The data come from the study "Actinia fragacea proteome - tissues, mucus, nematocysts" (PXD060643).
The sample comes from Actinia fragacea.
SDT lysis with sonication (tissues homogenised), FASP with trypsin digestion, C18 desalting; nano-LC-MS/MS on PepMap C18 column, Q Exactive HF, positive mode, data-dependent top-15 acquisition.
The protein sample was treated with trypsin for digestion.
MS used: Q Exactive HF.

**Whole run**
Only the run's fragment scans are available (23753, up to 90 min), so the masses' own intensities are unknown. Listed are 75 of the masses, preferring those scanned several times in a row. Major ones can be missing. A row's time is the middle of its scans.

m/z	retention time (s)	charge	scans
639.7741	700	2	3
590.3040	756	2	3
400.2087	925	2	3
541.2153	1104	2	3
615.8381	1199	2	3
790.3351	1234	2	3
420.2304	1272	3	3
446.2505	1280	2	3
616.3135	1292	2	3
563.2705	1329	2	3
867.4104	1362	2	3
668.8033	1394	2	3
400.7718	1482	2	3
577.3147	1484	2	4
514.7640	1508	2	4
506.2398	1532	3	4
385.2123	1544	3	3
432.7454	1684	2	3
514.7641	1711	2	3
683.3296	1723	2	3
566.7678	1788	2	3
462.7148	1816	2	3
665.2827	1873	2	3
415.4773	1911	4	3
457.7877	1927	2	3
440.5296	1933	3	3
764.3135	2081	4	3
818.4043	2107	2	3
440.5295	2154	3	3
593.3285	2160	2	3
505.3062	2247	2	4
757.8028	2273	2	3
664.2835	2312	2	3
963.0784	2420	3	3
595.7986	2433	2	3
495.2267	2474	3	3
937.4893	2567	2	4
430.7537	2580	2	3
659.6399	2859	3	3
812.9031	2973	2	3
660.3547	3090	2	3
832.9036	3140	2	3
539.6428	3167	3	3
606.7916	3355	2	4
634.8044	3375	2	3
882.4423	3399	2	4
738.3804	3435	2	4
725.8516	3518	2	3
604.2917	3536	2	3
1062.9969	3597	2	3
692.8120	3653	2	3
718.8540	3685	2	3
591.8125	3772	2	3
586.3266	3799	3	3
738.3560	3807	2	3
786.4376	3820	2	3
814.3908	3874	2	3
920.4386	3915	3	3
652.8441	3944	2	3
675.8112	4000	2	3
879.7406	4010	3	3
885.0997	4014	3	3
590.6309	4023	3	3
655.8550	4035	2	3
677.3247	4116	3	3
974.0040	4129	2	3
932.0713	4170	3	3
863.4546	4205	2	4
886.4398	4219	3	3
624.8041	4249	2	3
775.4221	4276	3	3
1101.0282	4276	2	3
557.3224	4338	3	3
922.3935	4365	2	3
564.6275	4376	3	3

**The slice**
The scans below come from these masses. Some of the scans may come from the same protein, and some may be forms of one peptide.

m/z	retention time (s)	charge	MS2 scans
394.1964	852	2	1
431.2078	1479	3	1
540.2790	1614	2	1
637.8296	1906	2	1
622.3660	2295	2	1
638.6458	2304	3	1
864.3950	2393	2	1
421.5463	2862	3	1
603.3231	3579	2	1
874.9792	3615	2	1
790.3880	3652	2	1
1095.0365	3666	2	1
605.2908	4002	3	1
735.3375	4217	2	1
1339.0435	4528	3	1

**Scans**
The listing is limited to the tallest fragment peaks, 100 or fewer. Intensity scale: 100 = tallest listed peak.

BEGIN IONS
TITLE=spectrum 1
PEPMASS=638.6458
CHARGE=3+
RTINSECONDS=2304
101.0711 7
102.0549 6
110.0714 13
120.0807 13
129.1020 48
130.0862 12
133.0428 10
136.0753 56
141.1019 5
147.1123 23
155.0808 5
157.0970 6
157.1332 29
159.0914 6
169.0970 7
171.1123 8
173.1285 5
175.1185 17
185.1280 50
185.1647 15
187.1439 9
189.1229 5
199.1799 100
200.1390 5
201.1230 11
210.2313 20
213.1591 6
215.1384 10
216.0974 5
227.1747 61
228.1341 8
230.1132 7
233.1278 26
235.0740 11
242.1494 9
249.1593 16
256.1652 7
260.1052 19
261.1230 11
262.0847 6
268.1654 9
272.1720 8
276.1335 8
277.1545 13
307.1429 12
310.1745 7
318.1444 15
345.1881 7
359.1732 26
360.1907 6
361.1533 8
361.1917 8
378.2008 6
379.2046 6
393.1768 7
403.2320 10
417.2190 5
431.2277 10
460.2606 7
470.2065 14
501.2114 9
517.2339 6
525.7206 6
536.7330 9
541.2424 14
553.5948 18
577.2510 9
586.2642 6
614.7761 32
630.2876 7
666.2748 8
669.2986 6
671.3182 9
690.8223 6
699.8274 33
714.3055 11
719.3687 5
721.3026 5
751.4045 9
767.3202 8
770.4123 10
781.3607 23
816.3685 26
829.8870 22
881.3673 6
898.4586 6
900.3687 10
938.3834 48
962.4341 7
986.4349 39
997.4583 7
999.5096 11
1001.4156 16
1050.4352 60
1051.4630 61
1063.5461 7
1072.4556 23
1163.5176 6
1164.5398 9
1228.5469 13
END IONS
Best match: ALAPYGIGVATGEHC[+57.0215]QNR
Match confidence: confident, 99%
From: Mitochondrial enolase superfamily member 1 (LOC116297186, A0A6P8HXY0, Actinia tenebrosa)
Interpreted peaks: [(175.1185, "y1"), (417.2190, "y3"), (577.2510, "y4"), (714.3055, "y5"), (900.3687, "y7"), (1001.4156, "y8"), (501.2114, "y8^2"), (1072.4556, "y9"), (536.7330, "y9^2"), (586.2642, "y10^2"), (1228.5469, "y11"), (614.7761, "y11^2"), (671.3182, "y12^2"), (699.8274, "y13^2"), (781.3607, "y14^2"), (829.8870, "y15^2"), (553.5948, "y15^3"), (185.1280, "b2"), (256.1652, "b3"), (690.8223, "y13-18^2"), (157.1332, "a2"), (228.1341, "internal GIG"), (230.1132, "internal ATG"), (318.1444, "internal PYG"), (431.2277, "internal PYGI"), (101.0711, "immonium Q"), (102.0549, "immonium E"), (110.0714, "immonium H"), (133.0428, "immonium C(cam)"), (136.0753, "immonium Y")]
Likely co-fragmented peptide: IISM[+15.9949]FQAYC[+57.0215]K [z=2] - y1 147.1123, b2 227.1747, y2 307.1429, y3 470.2065, y4 541.2424, y5 669.2986, y6 816.3685, y8 1050.4352, y9 1163.5176

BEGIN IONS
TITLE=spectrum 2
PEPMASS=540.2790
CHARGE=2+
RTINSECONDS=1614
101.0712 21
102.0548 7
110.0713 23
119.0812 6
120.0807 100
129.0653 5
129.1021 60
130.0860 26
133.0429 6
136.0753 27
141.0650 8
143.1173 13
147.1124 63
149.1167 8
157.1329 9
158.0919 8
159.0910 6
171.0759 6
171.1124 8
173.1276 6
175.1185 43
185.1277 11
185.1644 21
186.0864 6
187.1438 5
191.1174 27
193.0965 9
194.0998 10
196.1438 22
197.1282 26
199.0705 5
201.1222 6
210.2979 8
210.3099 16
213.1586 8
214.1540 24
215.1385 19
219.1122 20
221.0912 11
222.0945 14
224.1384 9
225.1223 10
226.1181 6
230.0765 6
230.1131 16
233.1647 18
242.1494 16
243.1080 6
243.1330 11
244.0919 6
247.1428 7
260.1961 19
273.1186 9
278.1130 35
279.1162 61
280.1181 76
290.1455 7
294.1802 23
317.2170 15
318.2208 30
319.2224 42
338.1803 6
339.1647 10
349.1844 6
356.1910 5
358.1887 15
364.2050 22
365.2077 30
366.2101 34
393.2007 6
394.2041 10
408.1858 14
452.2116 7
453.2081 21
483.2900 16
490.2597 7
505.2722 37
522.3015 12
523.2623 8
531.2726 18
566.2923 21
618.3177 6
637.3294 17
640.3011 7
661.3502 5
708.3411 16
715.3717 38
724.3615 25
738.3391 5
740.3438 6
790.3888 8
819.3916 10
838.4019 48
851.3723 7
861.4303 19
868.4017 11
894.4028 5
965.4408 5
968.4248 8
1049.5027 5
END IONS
Best match: QLNSAIYDR
Match confidence: confident, 99%
From: Replication protein A 32 kDa subunit-like (LOC116303746, A0A6P8ISI1, Actinia tenebrosa)
Interpreted peaks: [(175.1185, "y1"), (290.1455, "y2"), (453.2081, "y3"), (566.2923, "y4"), (637.3294, "y5"), (724.3615, "y6"), (838.4019, "y7"), (242.1494, "b2"), (356.1910, "b3"), (158.0919, "y1-17"), (273.1186, "y2-17"), (224.1384, "b2-18"), (225.1223, "b2-17"), (338.1803, "b3-18"), (339.1647, "b3-17"), (101.0712, "a1"), (214.1540, "a2"), (531.2726, "parent-18^2"), (136.0753, "immonium Y")]

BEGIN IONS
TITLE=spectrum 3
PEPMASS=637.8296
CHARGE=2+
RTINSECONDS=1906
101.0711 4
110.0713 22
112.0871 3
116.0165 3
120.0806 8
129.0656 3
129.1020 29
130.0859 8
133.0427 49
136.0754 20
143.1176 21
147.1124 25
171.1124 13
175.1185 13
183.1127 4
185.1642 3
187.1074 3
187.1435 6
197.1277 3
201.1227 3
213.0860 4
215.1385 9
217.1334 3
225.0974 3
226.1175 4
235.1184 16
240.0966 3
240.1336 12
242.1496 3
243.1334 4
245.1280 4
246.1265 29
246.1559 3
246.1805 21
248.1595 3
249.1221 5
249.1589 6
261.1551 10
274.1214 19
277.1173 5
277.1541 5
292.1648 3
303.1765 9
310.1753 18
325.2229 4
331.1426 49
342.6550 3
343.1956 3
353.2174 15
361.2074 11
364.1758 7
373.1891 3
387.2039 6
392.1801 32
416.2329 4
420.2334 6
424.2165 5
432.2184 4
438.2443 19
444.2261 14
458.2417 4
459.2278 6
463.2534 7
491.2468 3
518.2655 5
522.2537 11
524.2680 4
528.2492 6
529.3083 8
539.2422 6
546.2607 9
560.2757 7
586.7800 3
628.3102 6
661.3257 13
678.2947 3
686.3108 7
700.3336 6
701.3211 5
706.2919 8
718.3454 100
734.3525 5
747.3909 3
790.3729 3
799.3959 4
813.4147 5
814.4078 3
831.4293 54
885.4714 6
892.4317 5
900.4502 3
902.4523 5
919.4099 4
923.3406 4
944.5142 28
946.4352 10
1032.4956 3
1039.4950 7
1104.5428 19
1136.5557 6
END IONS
Best match: AVC[+57.0215]LIGTQEQR
Match confidence: confident, 99%
From: SWI/SNF-related matrix-associated actin-dependent regulator of chromatin subfamily A member 5-like (LOC116287803, A0A6P8H475, Actinia tenebrosa)
Interpreted peaks: [(175.1185, "y1"), (303.1765, "y2"), (432.2184, "y3"), (560.2757, "y4"), (661.3257, "y5"), (718.3454, "y6"), (831.4293, "y7"), (944.5142, "y8"), (1104.5428, "y9"), (171.1124, "b2"), (331.1426, "b3"), (444.2261, "b4"), (700.3336, "y6-18"), (701.3211, "y6-17"), (813.4147, "y7-18"), (814.4078, "y7-17"), (143.1176, "a2"), (416.2329, "a4"), (373.1891, "internal VC[+57.0215]L"), (387.2039, "internal C[+57.0215]LI"), (101.0711, "immonium Q"), (112.0871, "immonium R-17"), (133.0427, "immonium C(cam)")]

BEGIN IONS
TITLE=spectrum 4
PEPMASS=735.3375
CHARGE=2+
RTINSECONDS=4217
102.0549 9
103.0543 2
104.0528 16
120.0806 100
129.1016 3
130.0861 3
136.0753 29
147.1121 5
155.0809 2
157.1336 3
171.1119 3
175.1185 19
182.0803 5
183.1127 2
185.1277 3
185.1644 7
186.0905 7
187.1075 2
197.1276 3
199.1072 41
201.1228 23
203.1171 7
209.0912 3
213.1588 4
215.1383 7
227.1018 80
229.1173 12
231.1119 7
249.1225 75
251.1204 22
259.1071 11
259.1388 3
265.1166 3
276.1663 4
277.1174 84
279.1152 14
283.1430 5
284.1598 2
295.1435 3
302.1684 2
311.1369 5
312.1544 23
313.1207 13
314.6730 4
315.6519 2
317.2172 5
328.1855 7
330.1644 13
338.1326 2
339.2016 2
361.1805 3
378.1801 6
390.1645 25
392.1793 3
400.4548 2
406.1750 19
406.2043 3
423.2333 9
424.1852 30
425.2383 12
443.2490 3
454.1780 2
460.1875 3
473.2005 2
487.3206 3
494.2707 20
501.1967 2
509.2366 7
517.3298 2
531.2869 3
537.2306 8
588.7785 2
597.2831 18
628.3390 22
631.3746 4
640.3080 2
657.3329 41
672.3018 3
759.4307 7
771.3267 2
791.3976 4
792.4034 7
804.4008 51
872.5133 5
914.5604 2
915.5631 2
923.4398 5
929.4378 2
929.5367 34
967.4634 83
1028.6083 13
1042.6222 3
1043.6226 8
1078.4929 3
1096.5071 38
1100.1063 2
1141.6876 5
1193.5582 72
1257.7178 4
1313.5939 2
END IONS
Best match: FEPEYFYAFTR
Match confidence: confident, 99%
From: Uncharacterized protein LOC116287747 (LOC116287747, A0A6P8H1M2, Actinia tenebrosa)
Interpreted peaks: [(175.1185, "y1"), (276.1663, "y2"), (423.2333, "y3"), (494.2707, "y4"), (657.3329, "y5"), (804.4008, "y6"), (967.4634, "y7"), (1096.5071, "y8"), (1193.5582, "y9"), (597.2831, "y9^2"), (277.1174, "b2"), (259.1388, "y2-17"), (406.2043, "y3-17"), (640.3080, "y5-17"), (1078.4929, "y8-18"), (259.1071, "b2-18"), (249.1225, "a2"), (199.1072, "internal EP-28"), (209.0912, "internal EP-18"), (227.1018, "internal EP"), (283.1430, "internal YF-28"), (311.1369, "internal YF"), (390.1645, "internal PEY"), (537.2306, "internal PEYF"), (771.3267, "internal PEYFYA"), (102.0549, "immonium E"), (120.0806, "immonium F"), (136.0753, "immonium Y")]
Likely co-fragmented peptide: DLYANTVLSGGSTMYPGIADR [z=3] - b2 229.1173, y3 361.1805, b3 392.1793, y5 531.2869, y6 628.3390, y7 791.3976

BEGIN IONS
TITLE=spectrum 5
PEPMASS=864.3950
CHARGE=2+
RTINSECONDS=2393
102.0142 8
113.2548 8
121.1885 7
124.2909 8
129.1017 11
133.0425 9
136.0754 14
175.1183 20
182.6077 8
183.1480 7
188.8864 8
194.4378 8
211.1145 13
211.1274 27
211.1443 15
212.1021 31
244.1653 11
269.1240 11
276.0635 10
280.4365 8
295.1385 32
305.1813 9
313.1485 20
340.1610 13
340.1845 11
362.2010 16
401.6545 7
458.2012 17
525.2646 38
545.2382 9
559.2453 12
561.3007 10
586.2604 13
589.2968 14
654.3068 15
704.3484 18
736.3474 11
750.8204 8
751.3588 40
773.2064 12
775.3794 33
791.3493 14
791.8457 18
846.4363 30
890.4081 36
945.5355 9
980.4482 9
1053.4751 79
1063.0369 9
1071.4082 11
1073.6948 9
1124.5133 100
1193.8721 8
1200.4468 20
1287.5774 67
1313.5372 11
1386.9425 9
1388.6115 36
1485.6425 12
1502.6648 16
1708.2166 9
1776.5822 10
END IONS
Best match: AGPNTYAYDANGNMIR
Match confidence: confident, 99%
From: Uncharacterized protein LOC116308774 (LOC116308774, A0A6P8JFN3, Actinia tenebrosa)
Interpreted peaks: [(175.1183, "y1"), (704.3484, "y6"), (775.3794, "y7"), (890.4081, "y8"), (1053.4751, "y9"), (1124.5133, "y10"), (1287.5774, "y11"), (1388.6115, "y12"), (1502.6648, "y13"), (340.1610, "b4"), (1485.6425, "y13-17"), (791.3493, "y14-18^2"), (791.8457, "y14-17^2"), (586.2604, "b6-18"), (212.1021, "internal PN"), (269.1240, "internal GPN"), (295.1385, "internal PNT-18"), (313.1485, "internal PNT"), (136.0754, "immonium Y")]

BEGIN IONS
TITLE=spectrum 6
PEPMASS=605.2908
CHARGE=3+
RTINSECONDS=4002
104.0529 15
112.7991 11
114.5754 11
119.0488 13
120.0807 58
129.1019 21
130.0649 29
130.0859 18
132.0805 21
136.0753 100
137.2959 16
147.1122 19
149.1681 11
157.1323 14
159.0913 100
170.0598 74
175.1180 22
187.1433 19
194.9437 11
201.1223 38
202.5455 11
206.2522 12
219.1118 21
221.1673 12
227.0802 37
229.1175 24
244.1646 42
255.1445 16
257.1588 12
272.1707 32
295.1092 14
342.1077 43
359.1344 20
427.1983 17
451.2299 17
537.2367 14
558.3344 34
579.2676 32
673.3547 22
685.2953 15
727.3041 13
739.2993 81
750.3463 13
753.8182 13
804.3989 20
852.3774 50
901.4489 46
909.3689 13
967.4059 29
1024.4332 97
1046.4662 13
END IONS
Best match: YMLEVNYPMDNGIVR
Match confidence: confident, 99%
From: Actin-related protein 2 (LOC116289565, A0A6P8HB76, Actinia tenebrosa)
Interpreted peaks: [(175.1180, "y1"), (558.3344, "y5"), (673.3547, "y6"), (804.3989, "y7"), (901.4489, "y8"), (451.2299, "y8^2"), (295.1092, "b2"), (537.2367, "b4"), (750.3463, "b6"), (257.1588, "y2-17"), (104.0529, "immonium M"), (136.0753, "immonium Y")]

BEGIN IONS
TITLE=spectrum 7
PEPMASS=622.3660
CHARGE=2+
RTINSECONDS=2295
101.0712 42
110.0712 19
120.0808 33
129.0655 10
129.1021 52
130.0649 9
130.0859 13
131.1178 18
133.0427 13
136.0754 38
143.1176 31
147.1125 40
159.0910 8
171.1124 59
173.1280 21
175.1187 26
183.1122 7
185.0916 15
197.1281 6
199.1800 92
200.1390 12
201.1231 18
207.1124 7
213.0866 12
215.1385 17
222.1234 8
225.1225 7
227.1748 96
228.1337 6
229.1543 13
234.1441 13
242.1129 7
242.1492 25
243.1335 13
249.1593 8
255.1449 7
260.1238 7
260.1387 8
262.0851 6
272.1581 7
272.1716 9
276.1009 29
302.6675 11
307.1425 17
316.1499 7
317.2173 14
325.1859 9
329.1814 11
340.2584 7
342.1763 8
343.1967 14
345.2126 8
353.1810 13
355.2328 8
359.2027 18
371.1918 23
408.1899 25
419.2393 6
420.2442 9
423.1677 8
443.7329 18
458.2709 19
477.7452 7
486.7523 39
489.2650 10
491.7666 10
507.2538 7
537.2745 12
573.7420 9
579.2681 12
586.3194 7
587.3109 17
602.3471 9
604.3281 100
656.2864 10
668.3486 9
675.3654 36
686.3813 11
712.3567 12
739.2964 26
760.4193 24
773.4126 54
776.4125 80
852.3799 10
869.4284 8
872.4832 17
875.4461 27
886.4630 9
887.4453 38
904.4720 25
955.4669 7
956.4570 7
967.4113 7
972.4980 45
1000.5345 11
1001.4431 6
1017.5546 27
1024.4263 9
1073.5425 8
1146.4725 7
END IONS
Best match: LLLQTAPSSVSK
Match confidence: confident, 99%
From: Uncharacterized protein LOC116303761 (LOC116303761, A0A6P8IQM1, Actinia tenebrosa)
Interpreted peaks: [(147.1125, "y1"), (234.1441, "y2"), (420.2442, "y4"), (604.3281, "y6"), (302.6675, "y6^2"), (675.3654, "y7"), (776.4125, "y8"), (904.4720, "y9"), (1017.5546, "y10"), (227.1748, "b2"), (340.2584, "b3"), (129.1021, "y1-18"), (130.0859, "y1-17"), (489.2650, "y5-18"), (586.3194, "y6-18"), (329.1814, "y7-18^2"), (886.4630, "y9-18"), (887.4453, "y9-17"), (443.7329, "y9-18^2"), (1000.5345, "y10-17"), (199.1800, "a2"), (325.1859, "internal LQT-18"), (343.1967, "internal LQT"), (355.2328, "internal LLQ"), (371.1918, "internal PSSV"), (101.0712, "immonium Q")]
Likely co-fragmented peptide: AVTPDGTLGDGLK [z=2] - b2 171.1124, b3 272.1581, y3 317.2173, y6 602.3471, y8 760.4193, y9 875.4461, y10 972.4980, y11 1073.5425

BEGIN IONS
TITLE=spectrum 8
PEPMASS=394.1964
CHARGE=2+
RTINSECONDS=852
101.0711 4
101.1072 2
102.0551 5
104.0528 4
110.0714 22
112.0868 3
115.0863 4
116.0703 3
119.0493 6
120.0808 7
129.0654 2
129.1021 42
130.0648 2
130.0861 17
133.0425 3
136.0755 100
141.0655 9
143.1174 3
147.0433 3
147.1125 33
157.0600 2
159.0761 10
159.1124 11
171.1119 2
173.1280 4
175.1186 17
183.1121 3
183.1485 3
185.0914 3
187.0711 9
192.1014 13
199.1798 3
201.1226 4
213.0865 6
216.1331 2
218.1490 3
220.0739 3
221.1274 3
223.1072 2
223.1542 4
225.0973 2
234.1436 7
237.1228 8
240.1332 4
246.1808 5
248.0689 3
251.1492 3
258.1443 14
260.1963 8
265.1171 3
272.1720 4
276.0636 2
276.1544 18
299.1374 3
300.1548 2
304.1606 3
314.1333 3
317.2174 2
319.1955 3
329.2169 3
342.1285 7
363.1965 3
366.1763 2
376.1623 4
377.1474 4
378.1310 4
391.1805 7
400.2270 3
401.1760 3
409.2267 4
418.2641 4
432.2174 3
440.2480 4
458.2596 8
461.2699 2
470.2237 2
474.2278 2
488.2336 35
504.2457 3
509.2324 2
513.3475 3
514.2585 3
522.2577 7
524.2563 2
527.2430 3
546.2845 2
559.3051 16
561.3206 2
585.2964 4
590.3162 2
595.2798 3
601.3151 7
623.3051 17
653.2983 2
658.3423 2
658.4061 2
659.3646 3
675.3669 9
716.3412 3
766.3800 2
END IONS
Best match: ADIPDEK
Match confidence: confident, 99%
From: Retinoid-inducible serine carboxypeptidase (LOC116295736, A0A6P8I3Y2, Actinia tenebrosa)
Interpreted peaks: [(147.1125, "y1"), (276.1544, "y2"), (391.1805, "y3"), (488.2336, "y4"), (601.3151, "y5"), (716.3412, "y6"), (187.0711, "b2"), (300.1548, "b3"), (129.1021, "y1-18"), (130.0861, "y1-17"), (258.1443, "y2-18"), (470.2237, "y4-18"), (159.0761, "a2"), (342.1285, "internal PDE"), (101.1072, "immonium K"), (102.0551, "immonium E")]

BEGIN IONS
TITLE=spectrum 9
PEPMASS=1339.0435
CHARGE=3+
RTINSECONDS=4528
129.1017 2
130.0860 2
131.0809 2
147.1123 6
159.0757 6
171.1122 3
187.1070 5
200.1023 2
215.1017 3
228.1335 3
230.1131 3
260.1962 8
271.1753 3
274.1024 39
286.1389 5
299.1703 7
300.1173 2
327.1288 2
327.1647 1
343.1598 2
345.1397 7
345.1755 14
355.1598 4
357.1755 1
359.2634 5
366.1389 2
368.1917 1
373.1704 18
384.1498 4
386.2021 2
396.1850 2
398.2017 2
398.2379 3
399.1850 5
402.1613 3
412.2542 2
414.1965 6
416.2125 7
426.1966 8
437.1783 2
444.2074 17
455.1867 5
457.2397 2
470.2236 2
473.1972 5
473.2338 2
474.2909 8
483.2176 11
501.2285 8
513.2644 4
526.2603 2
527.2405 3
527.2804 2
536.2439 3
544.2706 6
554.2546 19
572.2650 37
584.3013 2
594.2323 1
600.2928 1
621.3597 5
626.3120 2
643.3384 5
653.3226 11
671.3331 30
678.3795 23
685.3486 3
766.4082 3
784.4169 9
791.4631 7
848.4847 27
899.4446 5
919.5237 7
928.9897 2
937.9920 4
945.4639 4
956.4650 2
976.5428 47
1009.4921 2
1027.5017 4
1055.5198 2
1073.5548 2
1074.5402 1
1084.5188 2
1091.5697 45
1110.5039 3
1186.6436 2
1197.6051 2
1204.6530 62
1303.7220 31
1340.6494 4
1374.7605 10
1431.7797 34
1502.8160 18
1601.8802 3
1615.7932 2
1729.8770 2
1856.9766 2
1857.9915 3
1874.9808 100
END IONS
Best match: unknown

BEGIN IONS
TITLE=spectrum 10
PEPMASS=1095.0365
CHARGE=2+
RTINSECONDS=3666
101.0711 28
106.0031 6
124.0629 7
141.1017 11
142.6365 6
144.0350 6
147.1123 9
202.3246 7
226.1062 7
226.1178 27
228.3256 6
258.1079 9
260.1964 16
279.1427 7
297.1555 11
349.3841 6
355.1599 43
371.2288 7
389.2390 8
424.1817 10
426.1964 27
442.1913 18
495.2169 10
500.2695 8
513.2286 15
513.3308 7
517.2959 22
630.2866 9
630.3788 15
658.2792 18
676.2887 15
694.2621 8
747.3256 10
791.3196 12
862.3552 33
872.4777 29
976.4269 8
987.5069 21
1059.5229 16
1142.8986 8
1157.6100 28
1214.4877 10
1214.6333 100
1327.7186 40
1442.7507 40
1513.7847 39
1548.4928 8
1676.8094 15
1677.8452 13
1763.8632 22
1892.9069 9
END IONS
Best match: APQESYADIGGLDNQIQEIK
Match confidence: confident, 99%
From: 26S proteasome regulatory subunit 4 (LOC116299347, A0A6P8ID21, Actinia tenebrosa)
Interpreted peaks: [(147.1123, "y1"), (260.1964, "y2"), (389.2390, "y3"), (517.2959, "y4"), (630.3788, "y5"), (872.4777, "y7"), (987.5069, "y8"), (1157.6100, "y10"), (1214.6333, "y11"), (1327.7186, "y12"), (1442.7507, "y13"), (1513.7847, "y14"), (1763.8632, "y16"), (1892.9069, "y17"), (1059.5229, "y19^2"), (297.1555, "b3"), (426.1964, "b4"), (513.2286, "b5"), (676.2887, "b6"), (747.3256, "b7"), (862.3552, "b8"), (371.2288, "y3-18"), (500.2695, "y4-17"), (279.1427, "b3-18"), (495.2169, "b5-18"), (658.2792, "b6-18"), (141.1017, "a2"), (226.1178, "internal PQ"), (258.1079, "internal QE"), (355.1599, "internal PQE"), (442.1913, "internal PQES"), (101.0711, "immonium Q")]

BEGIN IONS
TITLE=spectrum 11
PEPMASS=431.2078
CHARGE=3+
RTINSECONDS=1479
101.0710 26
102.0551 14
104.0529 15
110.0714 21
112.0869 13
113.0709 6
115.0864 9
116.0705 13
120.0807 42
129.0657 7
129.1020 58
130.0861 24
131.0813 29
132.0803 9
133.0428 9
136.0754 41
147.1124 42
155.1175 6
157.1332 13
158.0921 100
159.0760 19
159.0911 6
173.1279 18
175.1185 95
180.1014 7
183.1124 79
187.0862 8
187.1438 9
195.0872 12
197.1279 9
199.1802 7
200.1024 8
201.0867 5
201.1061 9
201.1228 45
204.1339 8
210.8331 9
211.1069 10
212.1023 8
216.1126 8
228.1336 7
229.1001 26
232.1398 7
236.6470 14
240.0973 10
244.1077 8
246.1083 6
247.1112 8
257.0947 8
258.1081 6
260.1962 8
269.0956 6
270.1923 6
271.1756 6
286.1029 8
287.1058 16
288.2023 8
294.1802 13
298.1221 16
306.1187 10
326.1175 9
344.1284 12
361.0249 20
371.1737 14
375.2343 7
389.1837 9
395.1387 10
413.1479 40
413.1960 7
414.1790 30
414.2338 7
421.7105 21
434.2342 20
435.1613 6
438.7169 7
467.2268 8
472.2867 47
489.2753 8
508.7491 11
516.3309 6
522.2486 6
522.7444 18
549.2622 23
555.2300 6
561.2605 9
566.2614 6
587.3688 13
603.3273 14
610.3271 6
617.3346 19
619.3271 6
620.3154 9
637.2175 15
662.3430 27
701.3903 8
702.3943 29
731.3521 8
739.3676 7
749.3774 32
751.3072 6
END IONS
Best match: no reliable match

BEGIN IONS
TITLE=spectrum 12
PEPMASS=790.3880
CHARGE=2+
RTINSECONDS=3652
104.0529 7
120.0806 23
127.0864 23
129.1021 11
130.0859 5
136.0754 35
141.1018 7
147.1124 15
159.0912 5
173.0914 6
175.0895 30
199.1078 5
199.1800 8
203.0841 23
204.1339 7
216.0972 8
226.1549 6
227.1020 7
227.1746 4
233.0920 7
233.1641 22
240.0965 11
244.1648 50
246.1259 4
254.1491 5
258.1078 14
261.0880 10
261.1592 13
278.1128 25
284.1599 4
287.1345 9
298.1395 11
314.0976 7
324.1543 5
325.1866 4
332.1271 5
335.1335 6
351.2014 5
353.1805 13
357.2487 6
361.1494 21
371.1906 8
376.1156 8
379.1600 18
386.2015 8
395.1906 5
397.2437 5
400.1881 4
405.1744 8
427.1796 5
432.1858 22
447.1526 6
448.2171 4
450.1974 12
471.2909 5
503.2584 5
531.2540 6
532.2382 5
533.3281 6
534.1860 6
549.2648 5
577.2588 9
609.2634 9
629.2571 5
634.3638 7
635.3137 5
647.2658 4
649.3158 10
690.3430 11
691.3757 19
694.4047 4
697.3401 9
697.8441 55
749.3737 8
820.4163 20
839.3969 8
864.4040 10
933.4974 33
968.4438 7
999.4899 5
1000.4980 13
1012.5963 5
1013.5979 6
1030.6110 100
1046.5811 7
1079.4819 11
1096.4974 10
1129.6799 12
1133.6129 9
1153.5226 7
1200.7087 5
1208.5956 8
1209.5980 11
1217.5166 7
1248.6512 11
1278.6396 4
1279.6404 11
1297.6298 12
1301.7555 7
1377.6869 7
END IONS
Best match: EQLLQEGFTNWSK
Match confidence: probable, 90%
From: SWI/SNF-related matrix-associated actin-dependent regulator of chromatin subfamily A member 5-like (LOC116287803, A0A6P8H475, Actinia tenebrosa)
Interpreted peaks: [(147.1124, "y1"), (635.3137, "y5"), (839.3969, "y7"), (968.4438, "y8"), (1096.4974, "y9"), (1209.5980, "y10"), (258.1078, "b2"), (371.1906, "b3"), (129.1021, "y1-18"), (130.0859, "y1-17"), (1079.4819, "y9-17"), (240.0965, "b2-18"), (353.1805, "b3-18"), (120.0806, "immonium F"), (159.0912, "immonium W")]
Likely co-fragmented peptide: YNTAVPSVLTLTATK [z=2] - b2 278.1128, b3 379.1600, b4 450.1974, y5 533.3281, b5 549.2648, y10 1030.6110, y11 1129.6799, y12 1200.7087, y13 1301.7555

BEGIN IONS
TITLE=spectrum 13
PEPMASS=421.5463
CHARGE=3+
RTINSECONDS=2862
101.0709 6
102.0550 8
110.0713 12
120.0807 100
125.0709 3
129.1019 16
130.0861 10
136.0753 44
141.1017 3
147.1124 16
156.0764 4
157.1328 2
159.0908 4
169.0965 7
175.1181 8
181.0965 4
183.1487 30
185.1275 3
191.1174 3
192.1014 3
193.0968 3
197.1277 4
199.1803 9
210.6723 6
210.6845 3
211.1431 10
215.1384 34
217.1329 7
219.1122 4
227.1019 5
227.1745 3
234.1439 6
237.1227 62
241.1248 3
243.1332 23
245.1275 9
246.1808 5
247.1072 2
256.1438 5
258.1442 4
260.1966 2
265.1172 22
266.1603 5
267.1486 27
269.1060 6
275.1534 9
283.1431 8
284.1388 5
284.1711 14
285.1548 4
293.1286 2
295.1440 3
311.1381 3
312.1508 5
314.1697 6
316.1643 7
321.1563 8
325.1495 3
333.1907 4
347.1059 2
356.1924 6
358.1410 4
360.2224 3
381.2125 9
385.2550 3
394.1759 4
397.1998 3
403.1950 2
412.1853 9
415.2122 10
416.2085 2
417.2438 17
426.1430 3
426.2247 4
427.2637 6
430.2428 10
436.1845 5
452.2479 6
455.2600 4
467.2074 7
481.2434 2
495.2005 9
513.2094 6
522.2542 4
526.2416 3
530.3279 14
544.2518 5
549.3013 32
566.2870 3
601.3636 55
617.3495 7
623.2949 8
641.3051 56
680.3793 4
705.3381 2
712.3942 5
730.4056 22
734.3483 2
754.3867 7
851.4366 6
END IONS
Best match: TYFPLPEMHK
Match confidence: confident, 99%
From: Uncharacterized protein LOC116304715 (LOC116304715, A0A6P8IW75, Actinia tenebrosa)
Interpreted peaks: [(147.1124, "y1"), (284.1711, "y2"), (415.2122, "y3"), (544.2518, "y4"), (641.3051, "y5"), (321.1563, "y5^2"), (754.3867, "y6"), (851.4366, "y7"), (426.2247, "y7^2"), (265.1172, "b2"), (412.1853, "b3"), (129.1019, "y1-18"), (130.0861, "y1-17"), (266.1603, "y2-18"), (397.1998, "y3-18"), (526.2416, "y4-18"), (623.2949, "y5-18"), (312.1508, "y5-18^2"), (247.1072, "b2-18"), (394.1759, "b3-18"), (237.1227, "a2"), (183.1487, "internal PL-28"), (211.1431, "internal PL"), (217.1329, "internal FP-28"), (227.1019, "internal PE"), (245.1275, "internal FP"), (269.1060, "internal MH"), (283.1431, "internal YF-28"), (311.1381, "internal YF"), (358.1410, "internal PEM"), (455.2600, "internal FPLP"), (495.2005, "internal PEMH"), (705.3381, "internal PLPEMH"), (102.0550, "immonium E"), (110.0713, "immonium H"), (120.0807, "immonium F"), (136.0753, "immonium Y")]

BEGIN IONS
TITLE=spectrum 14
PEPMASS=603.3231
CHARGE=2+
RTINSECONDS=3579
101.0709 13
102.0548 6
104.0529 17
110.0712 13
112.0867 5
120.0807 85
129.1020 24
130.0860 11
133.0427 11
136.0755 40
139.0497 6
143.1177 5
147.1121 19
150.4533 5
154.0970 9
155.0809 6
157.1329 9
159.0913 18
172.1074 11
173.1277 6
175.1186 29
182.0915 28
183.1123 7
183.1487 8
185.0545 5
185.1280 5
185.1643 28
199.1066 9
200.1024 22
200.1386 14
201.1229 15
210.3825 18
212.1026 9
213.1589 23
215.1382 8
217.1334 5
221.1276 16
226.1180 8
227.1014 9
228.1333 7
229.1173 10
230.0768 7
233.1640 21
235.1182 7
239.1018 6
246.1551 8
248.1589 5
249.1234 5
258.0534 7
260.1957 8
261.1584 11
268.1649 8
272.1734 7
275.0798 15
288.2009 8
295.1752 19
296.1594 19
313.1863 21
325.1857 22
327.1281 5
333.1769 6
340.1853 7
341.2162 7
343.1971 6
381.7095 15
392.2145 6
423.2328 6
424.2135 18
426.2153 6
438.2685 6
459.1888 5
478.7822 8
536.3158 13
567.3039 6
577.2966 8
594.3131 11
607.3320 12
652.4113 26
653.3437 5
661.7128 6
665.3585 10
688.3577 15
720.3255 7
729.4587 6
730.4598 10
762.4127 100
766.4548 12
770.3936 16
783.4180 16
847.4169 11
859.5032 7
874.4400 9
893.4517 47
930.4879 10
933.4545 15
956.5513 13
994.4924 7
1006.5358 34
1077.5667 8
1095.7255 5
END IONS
Best match: QAIMPELTFR
Match confidence: confident, 99%
From: Uncharacterized protein LOC116304715 (LOC116304715, A0A6P8IW75, Actinia tenebrosa)
Interpreted peaks: [(175.1186, "y1"), (423.2328, "y3"), (536.3158, "y4"), (665.3585, "y5"), (762.4127, "y6"), (381.7095, "y6^2"), (893.4517, "y7"), (1006.5358, "y8"), (1077.5667, "y9"), (200.1024, "b2"), (313.1863, "b3"), (182.0915, "b2-18"), (295.1752, "b3-18"), (296.1594, "b3-17"), (426.2153, "b4-18"), (101.0709, "a1"), (172.1074, "a2"), (594.3131, "parent-18^2"), (340.1853, "internal PEL"), (102.0548, "immonium E"), (104.0529, "immonium M"), (112.0867, "immonium R-17"), (120.0807, "immonium F")]

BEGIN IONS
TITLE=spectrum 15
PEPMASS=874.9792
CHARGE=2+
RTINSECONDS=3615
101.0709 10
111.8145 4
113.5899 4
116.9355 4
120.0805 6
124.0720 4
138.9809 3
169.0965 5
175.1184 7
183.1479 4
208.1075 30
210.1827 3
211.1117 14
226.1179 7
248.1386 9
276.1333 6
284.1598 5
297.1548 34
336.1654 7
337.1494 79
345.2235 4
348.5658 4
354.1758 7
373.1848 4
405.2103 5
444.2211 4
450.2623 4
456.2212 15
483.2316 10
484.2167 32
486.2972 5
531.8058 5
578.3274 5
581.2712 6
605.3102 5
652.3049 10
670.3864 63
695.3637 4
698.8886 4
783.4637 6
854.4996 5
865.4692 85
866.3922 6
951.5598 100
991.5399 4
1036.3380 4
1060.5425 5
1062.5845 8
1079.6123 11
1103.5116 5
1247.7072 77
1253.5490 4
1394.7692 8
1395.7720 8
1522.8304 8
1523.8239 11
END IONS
Best match: QPQFPAQPAIPSPLTR as its M+1 isotope
Match confidence: confident, 99%
From: ELAV-like protein 1-B (LOC116299148, A0A6P8IDN6, Actinia tenebrosa)
Interpreted peaks: [(175.1184, "y1"), (486.2972, "y4"), (670.3864, "y6"), (783.4637, "y7"), (854.4996, "y8"), (951.5598, "y9"), (1079.6123, "y10"), (1247.7072, "y12"), (1394.7692, "y13"), (1522.8304, "y14"), (226.1179, "b2"), (354.1758, "b3"), (1062.5845, "y10-17"), (208.1075, "b2-18"), (336.1654, "b3-18"), (337.1494, "b3-17"), (483.2316, "b4-18"), (484.2167, "b4-17"), (581.2712, "b5-17"), (652.3049, "b6-17"), (1060.5425, "b10-18"), (101.0709, "a1"), (865.4692, "parent-18^2"), (169.0965, "internal PA"), (248.1386, "internal QF-28"), (276.1333, "internal QF"), (297.1548, "internal PAQ"), (373.1848, "internal PQF"), (444.2211, "internal QFPA"), (578.3274, "internal PAQPAI"), (120.0805, "immonium F"), (1395.7720, "y13+i"), (1523.8239, "y14+i")]

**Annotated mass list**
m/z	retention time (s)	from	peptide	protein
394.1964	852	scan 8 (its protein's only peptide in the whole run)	ADIPDEK	Retinoid-inducible serine carboxypeptidase (A0A6P8I3Y2) (rests on one peptide)
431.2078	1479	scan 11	unlabelled	-
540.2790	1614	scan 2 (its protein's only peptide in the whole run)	QLNSAIYDR	Replication protein A 32 kDa subunit-like (A0A6P8ISI1) (rests on one peptide)
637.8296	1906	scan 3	AVC[+57.0215]LIGTQEQR	SWI/SNF-related matrix-associated actin-dependent regulator of chromatin subfamily A member 5-like (A0A6P8H475)
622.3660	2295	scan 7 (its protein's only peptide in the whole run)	LLLQTAPSSVSK	Uncharacterized protein LOC116303761 (A0A6P8IQM1) (rests on one peptide)
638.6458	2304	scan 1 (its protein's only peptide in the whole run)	ALAPYGIGVATGEHC[+57.0215]QNR	Mitochondrial enolase superfamily member 1 (A0A6P8HXY0) (rests on one peptide)
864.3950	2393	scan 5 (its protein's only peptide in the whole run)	AGPNTYAYDANGNMIR	Uncharacterized protein LOC116308774 (A0A6P8JFN3) (rests on one peptide)
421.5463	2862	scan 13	TYFPLPEMHK	Uncharacterized protein LOC116304715 (A0A6P8IW75)
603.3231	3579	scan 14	QAIMPELTFR	Uncharacterized protein LOC116304715 (A0A6P8IW75)
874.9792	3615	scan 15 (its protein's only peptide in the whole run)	QPQFPAQPAIPSPLTR as its M+1 isotope	ELAV-like protein 1-B (A0A6P8IDN6) (rests on one peptide)
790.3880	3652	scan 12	EQLLQEGFTNWSK	SWI/SNF-related matrix-associated actin-dependent regulator of chromatin subfamily A member 5-like (A0A6P8H475)
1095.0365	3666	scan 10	APQESYADIGGLDNQIQEIK	26S proteasome regulatory subunit 4 (A0A6P8ID21)
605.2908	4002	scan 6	YMLEVNYPMDNGIVR	Actin-related protein 2 (A0A6P8HB76)
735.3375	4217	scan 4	FEPEYFYAFTR	Uncharacterized protein LOC116287747 (A0A6P8H1M2)
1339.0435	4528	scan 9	unlabelled	-

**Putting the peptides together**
- Scans 3 and 12: 2 peptides of SWI/SNF-related matrix-associated actin-dependent regulator of chromatin subfamily A member 5-like (LOC116287803, A0A6P8H475, Actinia tenebrosa). These scans cover residues 220-230 and 799-811 of its 1023 residues.
- Scans 13 and 14: 2 peptides of Uncharacterized protein LOC116304715 (LOC116304715, A0A6P8IW75, Actinia tenebrosa). These scans cover residues 86-95 and 128-137 of its 576 residues.